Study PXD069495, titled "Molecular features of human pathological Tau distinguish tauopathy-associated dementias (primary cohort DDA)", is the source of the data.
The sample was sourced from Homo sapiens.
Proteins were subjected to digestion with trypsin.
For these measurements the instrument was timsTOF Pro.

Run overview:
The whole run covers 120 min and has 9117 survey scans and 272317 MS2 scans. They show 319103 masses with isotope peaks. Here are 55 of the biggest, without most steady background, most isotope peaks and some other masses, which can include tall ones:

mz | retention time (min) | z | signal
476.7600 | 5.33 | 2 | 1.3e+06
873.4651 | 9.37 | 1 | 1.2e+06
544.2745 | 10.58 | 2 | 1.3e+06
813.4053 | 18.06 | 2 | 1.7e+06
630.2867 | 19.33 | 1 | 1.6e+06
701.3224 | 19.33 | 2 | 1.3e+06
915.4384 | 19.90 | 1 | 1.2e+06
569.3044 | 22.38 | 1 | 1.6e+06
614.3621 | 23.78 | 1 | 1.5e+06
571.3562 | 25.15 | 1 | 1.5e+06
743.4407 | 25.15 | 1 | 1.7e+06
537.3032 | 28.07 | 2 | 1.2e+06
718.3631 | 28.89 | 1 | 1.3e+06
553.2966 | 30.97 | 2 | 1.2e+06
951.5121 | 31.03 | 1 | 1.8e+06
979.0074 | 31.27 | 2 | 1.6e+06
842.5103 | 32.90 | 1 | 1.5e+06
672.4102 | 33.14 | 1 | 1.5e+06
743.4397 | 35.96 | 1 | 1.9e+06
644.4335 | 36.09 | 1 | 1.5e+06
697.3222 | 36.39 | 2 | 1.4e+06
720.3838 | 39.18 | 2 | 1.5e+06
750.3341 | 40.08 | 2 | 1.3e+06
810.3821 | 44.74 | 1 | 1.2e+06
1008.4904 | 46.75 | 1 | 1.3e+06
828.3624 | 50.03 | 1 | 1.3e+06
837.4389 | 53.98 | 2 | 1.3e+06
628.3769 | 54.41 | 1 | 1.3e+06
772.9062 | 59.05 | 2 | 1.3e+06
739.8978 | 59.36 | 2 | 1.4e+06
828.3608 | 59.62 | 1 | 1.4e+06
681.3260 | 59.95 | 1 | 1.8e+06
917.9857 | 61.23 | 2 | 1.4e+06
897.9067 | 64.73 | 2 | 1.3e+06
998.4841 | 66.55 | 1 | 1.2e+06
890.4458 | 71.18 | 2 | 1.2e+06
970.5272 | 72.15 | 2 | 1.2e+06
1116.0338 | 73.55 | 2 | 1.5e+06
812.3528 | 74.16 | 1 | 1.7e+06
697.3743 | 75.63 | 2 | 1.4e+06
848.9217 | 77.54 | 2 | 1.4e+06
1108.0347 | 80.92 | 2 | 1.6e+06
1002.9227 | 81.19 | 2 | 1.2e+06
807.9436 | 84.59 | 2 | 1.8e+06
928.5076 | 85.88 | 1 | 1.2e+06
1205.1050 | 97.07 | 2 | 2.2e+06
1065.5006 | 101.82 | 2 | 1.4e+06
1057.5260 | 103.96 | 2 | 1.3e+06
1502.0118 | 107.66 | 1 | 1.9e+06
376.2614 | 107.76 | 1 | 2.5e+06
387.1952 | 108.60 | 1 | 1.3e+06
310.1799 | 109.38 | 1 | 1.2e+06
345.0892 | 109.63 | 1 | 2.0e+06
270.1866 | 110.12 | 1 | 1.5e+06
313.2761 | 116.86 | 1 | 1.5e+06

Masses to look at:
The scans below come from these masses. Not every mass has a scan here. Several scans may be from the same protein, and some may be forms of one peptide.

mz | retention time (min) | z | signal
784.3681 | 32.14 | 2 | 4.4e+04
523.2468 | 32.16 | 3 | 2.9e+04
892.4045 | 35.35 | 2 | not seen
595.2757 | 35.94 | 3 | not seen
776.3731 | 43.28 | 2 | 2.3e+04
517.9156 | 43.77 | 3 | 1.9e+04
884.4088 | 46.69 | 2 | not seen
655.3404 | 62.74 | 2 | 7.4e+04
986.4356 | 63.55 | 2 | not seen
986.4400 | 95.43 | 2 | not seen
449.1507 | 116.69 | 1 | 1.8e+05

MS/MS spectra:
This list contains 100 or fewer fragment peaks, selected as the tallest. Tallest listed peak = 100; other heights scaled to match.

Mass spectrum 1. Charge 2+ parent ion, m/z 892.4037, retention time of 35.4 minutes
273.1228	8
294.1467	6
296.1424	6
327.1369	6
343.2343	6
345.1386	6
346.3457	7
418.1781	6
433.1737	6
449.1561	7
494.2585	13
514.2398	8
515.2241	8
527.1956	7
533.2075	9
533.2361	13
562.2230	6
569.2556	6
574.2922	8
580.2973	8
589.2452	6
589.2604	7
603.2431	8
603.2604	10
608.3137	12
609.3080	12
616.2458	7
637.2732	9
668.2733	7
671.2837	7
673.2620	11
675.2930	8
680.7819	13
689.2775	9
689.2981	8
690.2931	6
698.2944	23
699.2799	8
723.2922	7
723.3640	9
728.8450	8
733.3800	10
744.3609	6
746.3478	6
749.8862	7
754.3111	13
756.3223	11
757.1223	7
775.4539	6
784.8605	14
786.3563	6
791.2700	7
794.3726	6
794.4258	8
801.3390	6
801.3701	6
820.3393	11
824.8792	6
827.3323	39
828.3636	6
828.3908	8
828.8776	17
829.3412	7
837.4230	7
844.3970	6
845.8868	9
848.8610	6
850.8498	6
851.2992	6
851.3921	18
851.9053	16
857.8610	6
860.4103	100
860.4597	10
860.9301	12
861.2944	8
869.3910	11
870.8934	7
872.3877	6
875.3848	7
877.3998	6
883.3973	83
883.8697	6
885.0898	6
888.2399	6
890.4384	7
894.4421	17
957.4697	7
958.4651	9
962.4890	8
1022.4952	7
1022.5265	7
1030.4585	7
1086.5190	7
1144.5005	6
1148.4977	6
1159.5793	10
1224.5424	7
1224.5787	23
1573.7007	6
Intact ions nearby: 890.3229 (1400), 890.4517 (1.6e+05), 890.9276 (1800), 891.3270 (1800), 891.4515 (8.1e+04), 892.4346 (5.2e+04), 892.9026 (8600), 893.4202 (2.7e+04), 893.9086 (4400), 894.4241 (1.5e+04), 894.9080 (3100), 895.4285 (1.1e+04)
Putative peptide: ESC[+71.0371]GIHETTFNSIM[+15.9949]K
Chance of being right: 99%
Protein: Actin, cytoplasmic 2 (ACTG1, P63261) (or a close relative)
Fragment ions:
y2: 294.1467
y3-CH4SO: 343.2343
y4: 494.2585
b9²⁺: 515.2241
y5: 608.3137
b11-NH3²⁺: 637.2732
b12-NH3²⁺: 680.7819
b12²⁺: 689.2981
b6: 698.2944
b7: 827.3323
parent-CH4SO²⁺: 860.4103
parent-H2O²⁺: 883.3973
y8: 957.4697
y8+i: 958.4651
y9: 1086.5190
y10-CH4SO: 1159.5793
b14-CH4SO: 1573.7007

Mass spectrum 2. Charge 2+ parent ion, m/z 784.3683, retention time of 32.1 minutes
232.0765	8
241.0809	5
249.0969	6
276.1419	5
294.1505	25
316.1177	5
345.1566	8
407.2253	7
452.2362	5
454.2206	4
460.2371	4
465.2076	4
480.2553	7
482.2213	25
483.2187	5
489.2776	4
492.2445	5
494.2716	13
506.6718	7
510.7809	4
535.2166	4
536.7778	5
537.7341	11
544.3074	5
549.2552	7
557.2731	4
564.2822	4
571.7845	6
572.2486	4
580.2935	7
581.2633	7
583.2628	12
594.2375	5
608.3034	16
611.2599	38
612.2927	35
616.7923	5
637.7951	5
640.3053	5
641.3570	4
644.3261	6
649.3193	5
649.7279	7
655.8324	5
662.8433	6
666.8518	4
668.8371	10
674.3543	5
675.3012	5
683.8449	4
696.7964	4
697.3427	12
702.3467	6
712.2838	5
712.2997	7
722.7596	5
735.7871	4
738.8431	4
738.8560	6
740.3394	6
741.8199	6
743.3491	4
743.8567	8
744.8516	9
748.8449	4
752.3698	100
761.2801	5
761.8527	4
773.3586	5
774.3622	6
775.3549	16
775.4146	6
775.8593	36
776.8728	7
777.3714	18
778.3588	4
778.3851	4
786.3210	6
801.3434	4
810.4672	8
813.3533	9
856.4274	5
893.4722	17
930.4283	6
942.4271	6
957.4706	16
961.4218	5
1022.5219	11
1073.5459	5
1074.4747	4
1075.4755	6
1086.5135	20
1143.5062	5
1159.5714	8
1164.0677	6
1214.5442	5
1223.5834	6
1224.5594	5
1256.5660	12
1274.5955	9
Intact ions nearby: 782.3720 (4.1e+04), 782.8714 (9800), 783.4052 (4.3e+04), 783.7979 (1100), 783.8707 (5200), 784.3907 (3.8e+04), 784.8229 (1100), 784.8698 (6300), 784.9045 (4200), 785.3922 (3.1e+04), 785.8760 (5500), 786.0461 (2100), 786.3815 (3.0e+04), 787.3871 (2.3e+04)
Compared with scan 1, the neutral mass is about 216.07 Da lighter. Recurring here: scan 1's y2, y5, y8 and y9. Shifted by that mass, divided by the ion's charge: that scan's b6 to 482.2213 (b4 here), b7 to 611.2599 (b5 here), b12²⁺ to 581.2633 (b10²⁺ here).
Putative peptide: C[+71.0371]GIHETTFNSIM[+15.9949]K
Chance of being right: 99%
Protein: Actin, cytoplasmic 2 (ACTG1, P63261) (or a close relative)
Fragment ions:
b2: 232.0765
y2: 294.1505
b3: 345.1566
y3: 407.2253
a4: 454.2206
b4: 482.2213
y4: 494.2716
b9²⁺: 537.7341
y5-CH4SO: 544.3074
b10-H2O²⁺: 572.2486
y10-CH4SO²⁺: 580.2935
b10²⁺: 581.2633
a5: 583.2628
y5: 608.3034
b5: 611.2599
y10²⁺: 612.2927
b11²⁺: 637.7951
y11²⁺: 668.8371
y12²⁺: 697.3427
b6: 712.2997
parent-CH4SO²⁺: 752.3698
parent-H2O²⁺: 775.3549
parent-NH3²⁺: 775.8593
b7: 813.3533
y7: 856.4274
y8-CH4SO: 893.4722
b8-H2O: 942.4271
y8: 957.4706
y9-CH4SO: 1022.5219
b9: 1074.4747
b9+i: 1075.4755
y9: 1086.5135
b10-H2O: 1143.5062
y10-CH4SO: 1159.5714
y10: 1223.5834
b11-H2O: 1256.5660
b11: 1274.5955

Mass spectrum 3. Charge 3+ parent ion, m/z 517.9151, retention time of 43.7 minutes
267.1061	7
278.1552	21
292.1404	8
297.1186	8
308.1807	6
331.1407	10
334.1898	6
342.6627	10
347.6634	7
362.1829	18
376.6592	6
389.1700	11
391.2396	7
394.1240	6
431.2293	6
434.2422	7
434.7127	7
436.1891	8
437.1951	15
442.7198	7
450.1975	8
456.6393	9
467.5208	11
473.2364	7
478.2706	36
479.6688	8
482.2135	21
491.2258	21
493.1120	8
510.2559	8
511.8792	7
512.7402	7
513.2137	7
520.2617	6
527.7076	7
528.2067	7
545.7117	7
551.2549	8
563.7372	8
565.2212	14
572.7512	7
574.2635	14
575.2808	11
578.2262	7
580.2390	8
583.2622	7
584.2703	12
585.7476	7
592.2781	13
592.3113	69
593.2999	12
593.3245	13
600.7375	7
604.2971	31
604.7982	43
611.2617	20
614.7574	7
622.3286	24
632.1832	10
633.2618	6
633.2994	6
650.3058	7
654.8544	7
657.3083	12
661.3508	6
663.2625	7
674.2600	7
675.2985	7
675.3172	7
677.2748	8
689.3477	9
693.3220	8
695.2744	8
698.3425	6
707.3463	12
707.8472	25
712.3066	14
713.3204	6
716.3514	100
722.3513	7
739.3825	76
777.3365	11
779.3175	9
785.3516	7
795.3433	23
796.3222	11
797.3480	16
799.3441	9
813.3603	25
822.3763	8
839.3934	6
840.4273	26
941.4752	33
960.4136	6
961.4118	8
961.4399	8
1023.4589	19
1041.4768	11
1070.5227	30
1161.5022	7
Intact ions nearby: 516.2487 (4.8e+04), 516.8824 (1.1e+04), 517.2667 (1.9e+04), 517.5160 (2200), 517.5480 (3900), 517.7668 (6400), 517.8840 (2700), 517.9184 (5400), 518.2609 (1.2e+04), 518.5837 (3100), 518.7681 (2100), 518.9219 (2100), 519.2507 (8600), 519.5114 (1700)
Relative to scan 2, the neutral mass is about 16.00 Da lighter. Shared peaks include scan 2's b4, b5, b6 and b7. Shifted by that mass: scan 2's y2 to 278.1552, y4 to 478.2706, y5 to 592.3113, y7 to 840.4273, y8 to 941.4752.
Putative peptide: C[+71.0371]GIHETTFNSIMK
Chance of being right: 99%
Protein: Actin, cytoplasmic 2 (ACTG1, P63261) (or a close relative)
Fragment ions:
y2: 278.1552
y3: 391.2396
internal TFNS: 450.1975
y4: 478.2706
b4: 482.2135
b10-NH3²⁺: 572.7512
y5-NH3: 575.2808
y5: 592.3113
y10²⁺: 604.2971
y10²⁺+i: 604.7982
b5: 611.2617
y12²⁺: 689.3477
b6: 712.3066
y6-NH3: 722.3513
y6: 739.3825
b7-H2O: 795.3433
b7: 813.3603
y7: 840.4273
y8: 941.4752
b8: 960.4136
y9: 1070.5227
b10: 1161.5022

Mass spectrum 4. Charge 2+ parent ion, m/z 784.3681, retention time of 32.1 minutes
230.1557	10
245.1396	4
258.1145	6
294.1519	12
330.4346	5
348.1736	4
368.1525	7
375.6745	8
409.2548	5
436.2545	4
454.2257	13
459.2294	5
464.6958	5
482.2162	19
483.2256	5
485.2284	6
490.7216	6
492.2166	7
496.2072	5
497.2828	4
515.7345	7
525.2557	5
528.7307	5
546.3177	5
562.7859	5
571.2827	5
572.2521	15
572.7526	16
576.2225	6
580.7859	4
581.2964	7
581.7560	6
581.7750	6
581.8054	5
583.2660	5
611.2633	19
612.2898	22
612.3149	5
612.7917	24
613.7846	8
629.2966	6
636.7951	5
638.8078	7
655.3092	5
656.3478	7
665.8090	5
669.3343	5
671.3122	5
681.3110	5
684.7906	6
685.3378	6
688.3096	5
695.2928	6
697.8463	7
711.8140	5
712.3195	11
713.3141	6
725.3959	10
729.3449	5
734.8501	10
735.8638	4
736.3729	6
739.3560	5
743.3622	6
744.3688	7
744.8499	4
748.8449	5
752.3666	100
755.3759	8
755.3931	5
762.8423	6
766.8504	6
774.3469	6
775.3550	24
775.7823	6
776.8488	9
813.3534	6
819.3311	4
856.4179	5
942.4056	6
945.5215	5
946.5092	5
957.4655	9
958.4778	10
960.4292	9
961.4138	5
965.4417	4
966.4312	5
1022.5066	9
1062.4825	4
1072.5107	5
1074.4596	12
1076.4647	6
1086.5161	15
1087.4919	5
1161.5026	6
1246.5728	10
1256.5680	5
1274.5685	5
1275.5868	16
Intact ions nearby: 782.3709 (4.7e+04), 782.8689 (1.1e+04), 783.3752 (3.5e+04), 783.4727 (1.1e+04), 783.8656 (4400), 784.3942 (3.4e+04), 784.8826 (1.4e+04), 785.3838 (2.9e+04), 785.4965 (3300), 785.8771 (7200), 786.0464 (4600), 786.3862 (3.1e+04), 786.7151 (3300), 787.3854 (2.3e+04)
The same precursor as scan 2 and at about the same time. The peaks in common include scan 2's b7, b9, b11, y2, y7, y8, y9 and y10²⁺.
Putative peptide: C[+71.0371]GIHETTFNSIM[+15.9949]K
Chance of being right: 99%
Protein: Actin, cytoplasmic 2 (ACTG1, P63261) (or a close relative)
Fragment ions:
y2: 294.1519
a4: 454.2257
b4: 482.2162
b9-H2O²⁺: 528.7307
b10-H2O²⁺: 572.2521
b10-H2O²⁺+i: 572.7526
a5: 583.2660
b5: 611.2633
y10²⁺: 612.2898
y10²⁺+i: 612.7917
b6: 712.3195
parent-CH4SO²⁺: 752.3666
y6: 755.3759
parent-H2O²⁺: 775.3550
b7: 813.3534
y7: 856.4179
b8-H2O: 942.4056
y8: 957.4655
b8: 960.4292
b9: 1074.4596
y9: 1086.5161
b10: 1161.5026
b11-H2O: 1256.5680
b11: 1274.5685

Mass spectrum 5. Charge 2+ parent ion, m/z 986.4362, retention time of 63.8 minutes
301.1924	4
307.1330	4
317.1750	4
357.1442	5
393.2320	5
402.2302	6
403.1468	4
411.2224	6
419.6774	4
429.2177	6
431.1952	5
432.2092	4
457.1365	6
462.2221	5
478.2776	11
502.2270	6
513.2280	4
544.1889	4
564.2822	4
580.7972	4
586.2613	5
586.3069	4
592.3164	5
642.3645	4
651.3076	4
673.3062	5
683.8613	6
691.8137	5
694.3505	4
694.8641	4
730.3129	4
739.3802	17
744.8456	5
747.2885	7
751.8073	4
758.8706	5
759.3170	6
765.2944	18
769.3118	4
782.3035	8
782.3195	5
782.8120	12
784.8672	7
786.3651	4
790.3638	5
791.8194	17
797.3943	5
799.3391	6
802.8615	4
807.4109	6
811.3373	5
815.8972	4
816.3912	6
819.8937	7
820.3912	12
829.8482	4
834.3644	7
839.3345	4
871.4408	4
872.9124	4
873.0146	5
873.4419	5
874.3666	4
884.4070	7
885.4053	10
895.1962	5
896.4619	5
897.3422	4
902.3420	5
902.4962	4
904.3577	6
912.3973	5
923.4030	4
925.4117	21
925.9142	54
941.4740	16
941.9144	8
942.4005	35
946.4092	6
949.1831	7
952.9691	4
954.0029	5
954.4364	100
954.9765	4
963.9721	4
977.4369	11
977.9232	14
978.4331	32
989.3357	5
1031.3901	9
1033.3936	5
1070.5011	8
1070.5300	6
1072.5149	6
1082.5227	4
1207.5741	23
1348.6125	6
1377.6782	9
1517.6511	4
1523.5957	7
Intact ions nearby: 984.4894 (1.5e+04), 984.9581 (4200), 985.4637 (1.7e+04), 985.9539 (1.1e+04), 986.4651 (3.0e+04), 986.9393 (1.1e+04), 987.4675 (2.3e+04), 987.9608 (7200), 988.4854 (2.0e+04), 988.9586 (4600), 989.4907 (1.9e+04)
Against scan 3, the neutral mass is about 420.13 Da heavier. The peaks in common include scan 3's y4, y5, y6, y8 and y9. Shifted by that mass: scan 3's b4 to 902.3420 (b8 here), b5 to 1031.3901 (b9 here).
Putative peptide: GM[+15.9949]ESC[+71.0371]GIHETTFNSIMK
Chance of being right: 99%
Protein: Actin, cytoplasmic 2 (ACTG1, P63261) (or a close relative)
Fragment ions:
y4: 478.2776
y5: 592.3164
y6: 739.3802
b7-H2O: 747.2885
b7: 765.2944
b14-H2O²⁺: 782.3195
b14-NH3²⁺: 782.8120
y14²⁺: 819.8937
y14²⁺+i: 820.3912
b15-NH3²⁺: 839.3345
y15²⁺: 884.4070
b8: 902.3420
y8: 941.4740
parent-CH4SO²⁺: 954.4364
parent-H2O²⁺: 977.4369
parent-NH3²⁺: 977.9232
b9: 1031.3901
y9: 1070.5300
y10: 1207.5741
y12: 1377.6782

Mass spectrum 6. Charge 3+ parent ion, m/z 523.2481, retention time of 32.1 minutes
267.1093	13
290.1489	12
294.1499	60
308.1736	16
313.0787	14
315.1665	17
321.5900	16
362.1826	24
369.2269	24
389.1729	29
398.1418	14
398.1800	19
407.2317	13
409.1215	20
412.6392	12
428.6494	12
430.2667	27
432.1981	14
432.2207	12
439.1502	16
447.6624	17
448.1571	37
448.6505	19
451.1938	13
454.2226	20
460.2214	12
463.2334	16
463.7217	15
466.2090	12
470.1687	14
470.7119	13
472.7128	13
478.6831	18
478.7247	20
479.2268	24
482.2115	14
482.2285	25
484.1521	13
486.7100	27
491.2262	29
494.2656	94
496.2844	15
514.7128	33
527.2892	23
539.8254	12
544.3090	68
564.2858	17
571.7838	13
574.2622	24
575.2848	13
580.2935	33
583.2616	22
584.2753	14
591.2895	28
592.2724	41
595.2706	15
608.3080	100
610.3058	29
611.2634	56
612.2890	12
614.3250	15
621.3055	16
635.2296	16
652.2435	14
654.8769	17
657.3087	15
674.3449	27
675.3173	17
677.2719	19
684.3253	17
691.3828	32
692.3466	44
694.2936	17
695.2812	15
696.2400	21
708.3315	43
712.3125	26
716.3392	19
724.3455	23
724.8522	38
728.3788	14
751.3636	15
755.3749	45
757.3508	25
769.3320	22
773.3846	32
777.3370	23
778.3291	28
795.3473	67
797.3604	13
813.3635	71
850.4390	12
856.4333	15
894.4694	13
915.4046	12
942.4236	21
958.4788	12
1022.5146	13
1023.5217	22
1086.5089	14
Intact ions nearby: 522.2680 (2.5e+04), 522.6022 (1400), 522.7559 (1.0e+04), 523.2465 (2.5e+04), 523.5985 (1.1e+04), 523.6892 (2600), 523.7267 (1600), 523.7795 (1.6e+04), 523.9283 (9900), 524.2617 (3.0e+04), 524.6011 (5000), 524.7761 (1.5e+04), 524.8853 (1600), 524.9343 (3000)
Same neutral mass as scan 2, in a different charge state and at about the same time. Recurring here: that scan's b7, y2, y3, y4, y5, y7, y9 and y10²⁺.
Putative peptide: C[+71.0371]GIHETTFNSIM[+15.9949]K
Chance of being right: 99%
Protein: Actin, cytoplasmic 2 (ACTG1, P63261) (or a close relative)
Fragment ions:
y2: 294.1499
internal GIH: 308.1736
internal NSI: 315.1665
b7-H2O²⁺: 398.1800
y3: 407.2317
y4-CH4SO: 430.2667
a4: 454.2226
b4: 482.2115
y4: 494.2656
y5-CH4SO: 544.3090
y10-CH4SO²⁺: 580.2935
y5-NH3: 591.2895
y5: 608.3080
b5: 611.2634
y10²⁺: 612.2890
y6-CH4SO: 691.3828
b6-H2O: 694.2936
b6: 712.3125
y6: 755.3749
b7-H2O: 795.3473
b7: 813.3635
y7: 856.4333
b8-H2O: 942.4236
y9-CH4SO: 1022.5146
y9: 1086.5089

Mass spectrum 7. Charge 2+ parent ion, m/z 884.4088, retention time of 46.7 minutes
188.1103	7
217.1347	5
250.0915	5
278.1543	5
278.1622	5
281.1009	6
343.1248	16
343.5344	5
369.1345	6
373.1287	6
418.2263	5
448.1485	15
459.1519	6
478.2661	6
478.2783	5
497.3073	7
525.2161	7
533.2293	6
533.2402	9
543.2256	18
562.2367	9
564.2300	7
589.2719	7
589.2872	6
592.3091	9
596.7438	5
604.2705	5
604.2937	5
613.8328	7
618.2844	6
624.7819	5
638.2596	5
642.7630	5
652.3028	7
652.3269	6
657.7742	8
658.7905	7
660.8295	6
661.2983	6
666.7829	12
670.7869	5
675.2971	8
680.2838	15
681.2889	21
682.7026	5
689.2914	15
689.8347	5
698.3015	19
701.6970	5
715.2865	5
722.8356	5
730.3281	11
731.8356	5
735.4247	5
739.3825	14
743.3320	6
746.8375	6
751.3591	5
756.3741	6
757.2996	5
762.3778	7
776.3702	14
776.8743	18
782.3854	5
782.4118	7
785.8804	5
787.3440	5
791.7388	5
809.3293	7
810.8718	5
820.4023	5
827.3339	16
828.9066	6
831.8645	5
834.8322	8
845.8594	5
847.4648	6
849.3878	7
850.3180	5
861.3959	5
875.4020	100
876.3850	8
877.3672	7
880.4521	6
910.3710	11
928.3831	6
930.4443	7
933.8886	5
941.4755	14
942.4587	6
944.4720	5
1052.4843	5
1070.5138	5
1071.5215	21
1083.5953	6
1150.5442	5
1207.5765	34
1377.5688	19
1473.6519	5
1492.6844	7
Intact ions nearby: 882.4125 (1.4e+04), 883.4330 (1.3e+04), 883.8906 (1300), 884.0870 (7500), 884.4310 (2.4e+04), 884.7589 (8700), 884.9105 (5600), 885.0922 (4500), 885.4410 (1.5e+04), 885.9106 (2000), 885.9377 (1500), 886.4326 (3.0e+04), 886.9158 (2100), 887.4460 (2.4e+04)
Relative to scan 1, the neutral mass is about 15.99 Da lighter. Recurring here: that scan's b6, b7 and b12²⁺. Moved by the same mass: scan 1's y2 to 278.1543, y4 to 478.2661, y5 to 592.3091, y8 to 941.4755, y9 to 1070.5138.
Putative peptide: ESC[+71.0371]GIHETTFNSIMK
Chance of being right: 99%
Protein: Actin, cytoplasmic 2 (ACTG1, P63261) (or a close relative)
Fragment ions:
y2: 278.1543
b4: 448.1485
y4: 478.2661
b5-H2O: 543.2256
y5: 592.3091
y10²⁺: 604.2937
y11-NH3²⁺: 652.3269
y11²⁺: 660.8295
b6-H2O: 680.2838
b12²⁺: 689.2914
b6: 698.3015
y6: 739.3825
y13²⁺: 776.3702
y13²⁺+i: 776.8743
b7-H2O: 809.3293
y14-H2O²⁺: 810.8718
b7: 827.3339
parent-H2O²⁺: 875.4020
b8-H2O: 910.3710
b8: 928.3831
y8: 941.4755
y9: 1070.5138
y10: 1207.5765
b12: 1377.5688
b13-NH3: 1473.6519

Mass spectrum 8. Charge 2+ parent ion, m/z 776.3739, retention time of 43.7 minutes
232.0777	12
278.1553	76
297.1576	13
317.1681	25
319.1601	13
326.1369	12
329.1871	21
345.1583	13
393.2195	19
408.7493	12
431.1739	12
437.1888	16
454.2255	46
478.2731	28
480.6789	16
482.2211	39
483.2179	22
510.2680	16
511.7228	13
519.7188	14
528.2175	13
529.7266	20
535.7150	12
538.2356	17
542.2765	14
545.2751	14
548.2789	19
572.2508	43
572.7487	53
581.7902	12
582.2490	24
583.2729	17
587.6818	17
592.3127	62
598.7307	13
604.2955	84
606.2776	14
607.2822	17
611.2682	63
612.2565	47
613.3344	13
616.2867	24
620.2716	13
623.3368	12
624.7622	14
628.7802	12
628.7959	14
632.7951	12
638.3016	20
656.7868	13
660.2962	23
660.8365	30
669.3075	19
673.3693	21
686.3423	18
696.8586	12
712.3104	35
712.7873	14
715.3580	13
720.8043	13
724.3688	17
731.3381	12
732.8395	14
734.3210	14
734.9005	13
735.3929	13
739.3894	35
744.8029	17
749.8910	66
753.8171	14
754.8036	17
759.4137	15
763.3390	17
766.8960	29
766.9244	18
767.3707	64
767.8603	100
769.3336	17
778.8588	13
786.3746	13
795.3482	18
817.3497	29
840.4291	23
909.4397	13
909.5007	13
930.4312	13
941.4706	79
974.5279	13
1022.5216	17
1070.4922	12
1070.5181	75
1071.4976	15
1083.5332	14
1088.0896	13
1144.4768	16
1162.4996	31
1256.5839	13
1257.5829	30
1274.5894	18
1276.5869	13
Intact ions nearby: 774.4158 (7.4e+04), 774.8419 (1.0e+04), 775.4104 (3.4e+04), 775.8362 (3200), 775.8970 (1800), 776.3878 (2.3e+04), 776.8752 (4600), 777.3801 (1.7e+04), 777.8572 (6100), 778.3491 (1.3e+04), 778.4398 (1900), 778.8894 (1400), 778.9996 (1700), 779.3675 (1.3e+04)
Same neutral mass as scan 3, at another charge and at about the same time. The peaks in common include scan 3's y2, y4, y5, y6, y7, y8, y9 and y10²⁺.
Putative peptide: C[+71.0371]GIHETTFNSIMK
Chance of being right: 99%
Protein: Actin, cytoplasmic 2 (ACTG1, P63261) (or a close relative)
Fragment ions:
b2: 232.0777
y2: 278.1553
a3: 317.1681
b3: 345.1583
a4: 454.2255
y4: 478.2731
b4: 482.2211
b10-H2O²⁺: 572.2508
b10-NH3²⁺: 572.7487
y5: 592.3127
y10²⁺: 604.2955
b5: 611.2682
b11-H2O²⁺: 628.7959
y11²⁺: 660.8365
b6: 712.3104
y6: 739.3894
parent-H2O²⁺: 767.3707
parent-NH3²⁺: 767.8603
b7-H2O: 795.3482
y7: 840.4291
y8: 941.4706
y9: 1070.5181
b10-NH3: 1144.4768
b11-H2O: 1256.5839
b11: 1274.5894

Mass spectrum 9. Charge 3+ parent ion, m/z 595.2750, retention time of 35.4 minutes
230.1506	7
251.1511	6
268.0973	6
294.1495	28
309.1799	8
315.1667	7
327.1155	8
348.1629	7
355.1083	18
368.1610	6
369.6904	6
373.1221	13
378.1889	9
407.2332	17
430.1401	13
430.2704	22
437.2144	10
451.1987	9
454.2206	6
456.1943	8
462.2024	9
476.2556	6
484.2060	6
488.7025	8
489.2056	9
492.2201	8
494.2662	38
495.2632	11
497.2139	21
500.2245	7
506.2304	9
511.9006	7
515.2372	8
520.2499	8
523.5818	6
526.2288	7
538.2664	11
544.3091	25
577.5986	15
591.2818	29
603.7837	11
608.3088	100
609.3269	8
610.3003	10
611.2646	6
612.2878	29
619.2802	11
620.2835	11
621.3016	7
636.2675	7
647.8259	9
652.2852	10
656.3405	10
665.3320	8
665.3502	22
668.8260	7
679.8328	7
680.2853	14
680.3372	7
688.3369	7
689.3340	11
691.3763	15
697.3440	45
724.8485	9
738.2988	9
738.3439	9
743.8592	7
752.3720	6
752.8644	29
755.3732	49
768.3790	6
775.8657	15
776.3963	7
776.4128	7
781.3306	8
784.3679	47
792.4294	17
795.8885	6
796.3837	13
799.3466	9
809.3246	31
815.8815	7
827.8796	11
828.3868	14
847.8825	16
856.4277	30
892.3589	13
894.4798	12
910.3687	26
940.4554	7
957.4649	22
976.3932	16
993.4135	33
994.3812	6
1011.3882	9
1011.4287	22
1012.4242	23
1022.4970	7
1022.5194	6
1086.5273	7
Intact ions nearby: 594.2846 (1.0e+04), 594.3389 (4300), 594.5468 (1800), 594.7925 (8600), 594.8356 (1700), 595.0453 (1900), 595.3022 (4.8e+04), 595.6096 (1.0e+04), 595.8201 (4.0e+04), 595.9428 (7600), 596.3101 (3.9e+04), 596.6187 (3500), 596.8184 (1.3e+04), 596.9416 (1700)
The same neutral mass as scan 1, at another charge and at about the same time. Shared peaks include scan 1's y2, y4, y5, y8 and y9.
Putative peptide: ESC[+71.0371]GIHETTFNSIM[+15.9949]K
Chance of being right: 99%
Protein: Actin, cytoplasmic 2 (ACTG1, P63261) (or a close relative)
Fragment ions:
y2-CH4SO: 230.1506
internal IH: 251.1511
y2: 294.1495
internal NSI: 315.1667
b3-H2O: 373.1221
y6²⁺: 378.1889
y3: 407.2332
b4-H2O: 430.1401
y4-CH4SO: 430.2704
internal GIHE: 437.2144
internal NSIM[+15.9949]: 462.2024
y4-H2O: 476.2556
y4: 494.2662
y5-CH4SO: 544.3091
y5-NH3: 591.2818
y10-NH3²⁺: 603.7837
y5: 608.3088
y10²⁺: 612.2878
y11²⁺: 668.8260
b6-H2O: 680.2853
y12-H2O²⁺: 688.3369
y6-CH4SO: 691.3763
y12²⁺: 697.3440
y6-NH3: 738.3439
y13-CH4SO²⁺: 752.3720
y6: 755.3732
y13-NH3²⁺: 775.8657
y13²⁺: 784.3679
y7-CH4SO: 792.4294
y14-CH4SO²⁺: 795.8885
b7-H2O: 809.3246
y14²⁺: 827.8796
y14²⁺+i: 828.3868
y7: 856.4277
b8-H2O: 910.3687
y8-NH3: 940.4554
y8: 957.4649
b9-H2O: 1011.4287
b9-H2O+i: 1012.4242
y9-CH4SO: 1022.5194
y9: 1086.5273

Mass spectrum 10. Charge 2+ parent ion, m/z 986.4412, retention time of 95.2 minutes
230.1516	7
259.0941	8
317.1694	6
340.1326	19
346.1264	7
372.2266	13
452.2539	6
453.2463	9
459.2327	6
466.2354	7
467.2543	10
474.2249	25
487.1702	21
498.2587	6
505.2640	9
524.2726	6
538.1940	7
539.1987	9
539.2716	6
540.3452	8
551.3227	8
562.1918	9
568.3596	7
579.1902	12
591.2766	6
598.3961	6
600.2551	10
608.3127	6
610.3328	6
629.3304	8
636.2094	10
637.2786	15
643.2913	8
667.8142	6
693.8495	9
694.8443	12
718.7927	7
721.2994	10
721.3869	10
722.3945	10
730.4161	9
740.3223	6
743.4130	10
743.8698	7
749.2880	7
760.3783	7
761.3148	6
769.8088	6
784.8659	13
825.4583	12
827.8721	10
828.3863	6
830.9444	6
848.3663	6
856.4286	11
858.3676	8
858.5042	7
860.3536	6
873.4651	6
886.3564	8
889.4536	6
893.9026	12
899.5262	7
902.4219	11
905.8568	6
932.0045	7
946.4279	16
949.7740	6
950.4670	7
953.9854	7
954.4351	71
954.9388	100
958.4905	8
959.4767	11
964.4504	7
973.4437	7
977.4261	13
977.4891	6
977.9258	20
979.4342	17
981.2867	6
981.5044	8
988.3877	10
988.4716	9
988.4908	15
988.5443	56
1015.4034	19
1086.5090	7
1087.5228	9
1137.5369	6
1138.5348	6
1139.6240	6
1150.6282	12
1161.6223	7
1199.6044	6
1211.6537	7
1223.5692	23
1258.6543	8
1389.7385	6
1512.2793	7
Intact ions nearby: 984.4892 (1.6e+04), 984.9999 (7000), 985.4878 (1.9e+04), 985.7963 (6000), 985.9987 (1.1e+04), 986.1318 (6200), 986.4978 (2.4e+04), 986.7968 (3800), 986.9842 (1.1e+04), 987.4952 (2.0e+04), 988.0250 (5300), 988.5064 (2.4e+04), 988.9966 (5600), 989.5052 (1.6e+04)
Compared with scan 9, this peptide measures about 188.06 Da heavier. Recurring here: scan 9's y5, y7, y9 and y14²⁺.
Putative peptide: GMESC[+71.0371]GIHETTFNSIM[+15.9949]K
Chance of being right: 75%
Protein: Actin, cytoplasmic 2 (ACTG1, P63261) (or a close relative), if the peptide is right
Fragment ions:
y2-CH4SO: 230.1516
b5: 579.1902
y5-NH3: 591.2766
b11-H2O²⁺: 600.2551
y5: 608.3127
b6: 636.2094
a7: 721.2994
b7: 749.2880
y14²⁺: 827.8721
y7: 856.4286
b8: 886.3564
parent-CH4SO²⁺: 954.4351
parent-CH4SO²⁺+i: 954.9388
parent-H2O²⁺: 977.4261
parent-NH3²⁺: 977.9258
b9: 1015.4034
y9: 1086.5090
y10: 1223.5692

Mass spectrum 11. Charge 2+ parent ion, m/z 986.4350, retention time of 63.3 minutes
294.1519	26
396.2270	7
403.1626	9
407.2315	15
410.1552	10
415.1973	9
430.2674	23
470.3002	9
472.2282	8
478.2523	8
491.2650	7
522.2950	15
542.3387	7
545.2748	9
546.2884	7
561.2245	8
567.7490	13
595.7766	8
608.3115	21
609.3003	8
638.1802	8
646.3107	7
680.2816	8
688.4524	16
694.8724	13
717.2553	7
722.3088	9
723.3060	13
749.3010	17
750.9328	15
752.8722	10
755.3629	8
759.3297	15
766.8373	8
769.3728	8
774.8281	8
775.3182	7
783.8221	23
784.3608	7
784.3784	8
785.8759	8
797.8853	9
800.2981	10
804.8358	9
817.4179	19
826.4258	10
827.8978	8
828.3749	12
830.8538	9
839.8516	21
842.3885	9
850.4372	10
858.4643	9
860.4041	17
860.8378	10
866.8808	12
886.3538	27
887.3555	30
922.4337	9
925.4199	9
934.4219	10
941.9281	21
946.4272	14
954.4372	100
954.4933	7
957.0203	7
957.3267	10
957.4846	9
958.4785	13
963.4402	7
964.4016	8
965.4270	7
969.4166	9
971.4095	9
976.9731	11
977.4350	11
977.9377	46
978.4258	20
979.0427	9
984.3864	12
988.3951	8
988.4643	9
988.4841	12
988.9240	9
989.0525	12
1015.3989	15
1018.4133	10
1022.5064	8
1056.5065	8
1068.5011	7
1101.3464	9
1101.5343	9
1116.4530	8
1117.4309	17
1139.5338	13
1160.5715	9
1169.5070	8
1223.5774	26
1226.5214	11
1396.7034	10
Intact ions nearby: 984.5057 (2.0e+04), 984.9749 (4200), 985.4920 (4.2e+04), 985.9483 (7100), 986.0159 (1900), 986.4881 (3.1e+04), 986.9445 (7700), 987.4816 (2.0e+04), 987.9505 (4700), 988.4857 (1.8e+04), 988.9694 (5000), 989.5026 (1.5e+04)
Against scan 9, this peptide measures about 188.05 Da heavier. The peaks in common include that scan's y2, y3, y5, y6, y8, y13²⁺ and y14²⁺.
Putative peptide: GMESC[+71.0371]GIHETTFNSIM[+15.9949]K
Chance of being right: 99%
Protein: Actin, cytoplasmic 2 (ACTG1, P63261) (or a close relative)
Fragment ions:
y2: 294.1519
y3: 407.2315
y4-CH4SO: 430.2674
y5: 608.3115
b7: 749.3010
y6: 755.3629
y13²⁺: 784.3608
y14²⁺: 827.8978
b15-H2O²⁺: 830.8538
b15²⁺: 839.8516
b8: 886.3538
b8+i: 887.3555
parent-CH4SO²⁺: 954.4372
y8: 957.4846
parent-H2O²⁺: 977.4350
parent-NH3²⁺: 977.9377
b9: 1015.3989
y9-H2O: 1068.5011
b10: 1116.4530
y10: 1223.5774

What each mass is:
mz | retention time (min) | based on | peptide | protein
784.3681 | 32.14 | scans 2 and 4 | C[+71.0371]GIHETTFNSIM[+15.9949]K | ACTG1 (or a close relative)
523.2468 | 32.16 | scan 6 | C[+71.0371]GIHETTFNSIM[+15.9949]K | ACTG1 (or a close relative)
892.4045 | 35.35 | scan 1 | ESC[+71.0371]GIHETTFNSIM[+15.9949]K | ACTG1 (or a close relative)
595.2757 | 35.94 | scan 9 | ESC[+71.0371]GIHETTFNSIM[+15.9949]K | ACTG1 (or a close relative)
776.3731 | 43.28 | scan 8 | C[+71.0371]GIHETTFNSIMK | ACTG1 (or a close relative)
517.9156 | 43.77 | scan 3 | C[+71.0371]GIHETTFNSIMK | ACTG1 (or a close relative)
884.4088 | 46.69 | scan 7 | ESC[+71.0371]GIHETTFNSIMK | ACTG1 (or a close relative)
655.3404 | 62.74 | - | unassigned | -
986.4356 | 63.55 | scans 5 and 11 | GMESC[+71.0371]GIHETTFNSIM[+15.9949]K | ACTG1 (or a close relative)
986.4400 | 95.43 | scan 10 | GMESC[+71.0371]GIHETTFNSIM[+15.9949]K (uncertain) | ACTG1 (or a close relative), if the peptide is right
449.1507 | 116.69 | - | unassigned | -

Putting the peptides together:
- Scans 1, 2, 3, 4, 5, 6, 7, 8, 9 and 11: 3 peptides of Actin, cytoplasmic 2 (ACTG1, P63261). These scans cover residues 268-284 of its 375 residues. Each could also come from a close relative. Scan 10 may belong here too.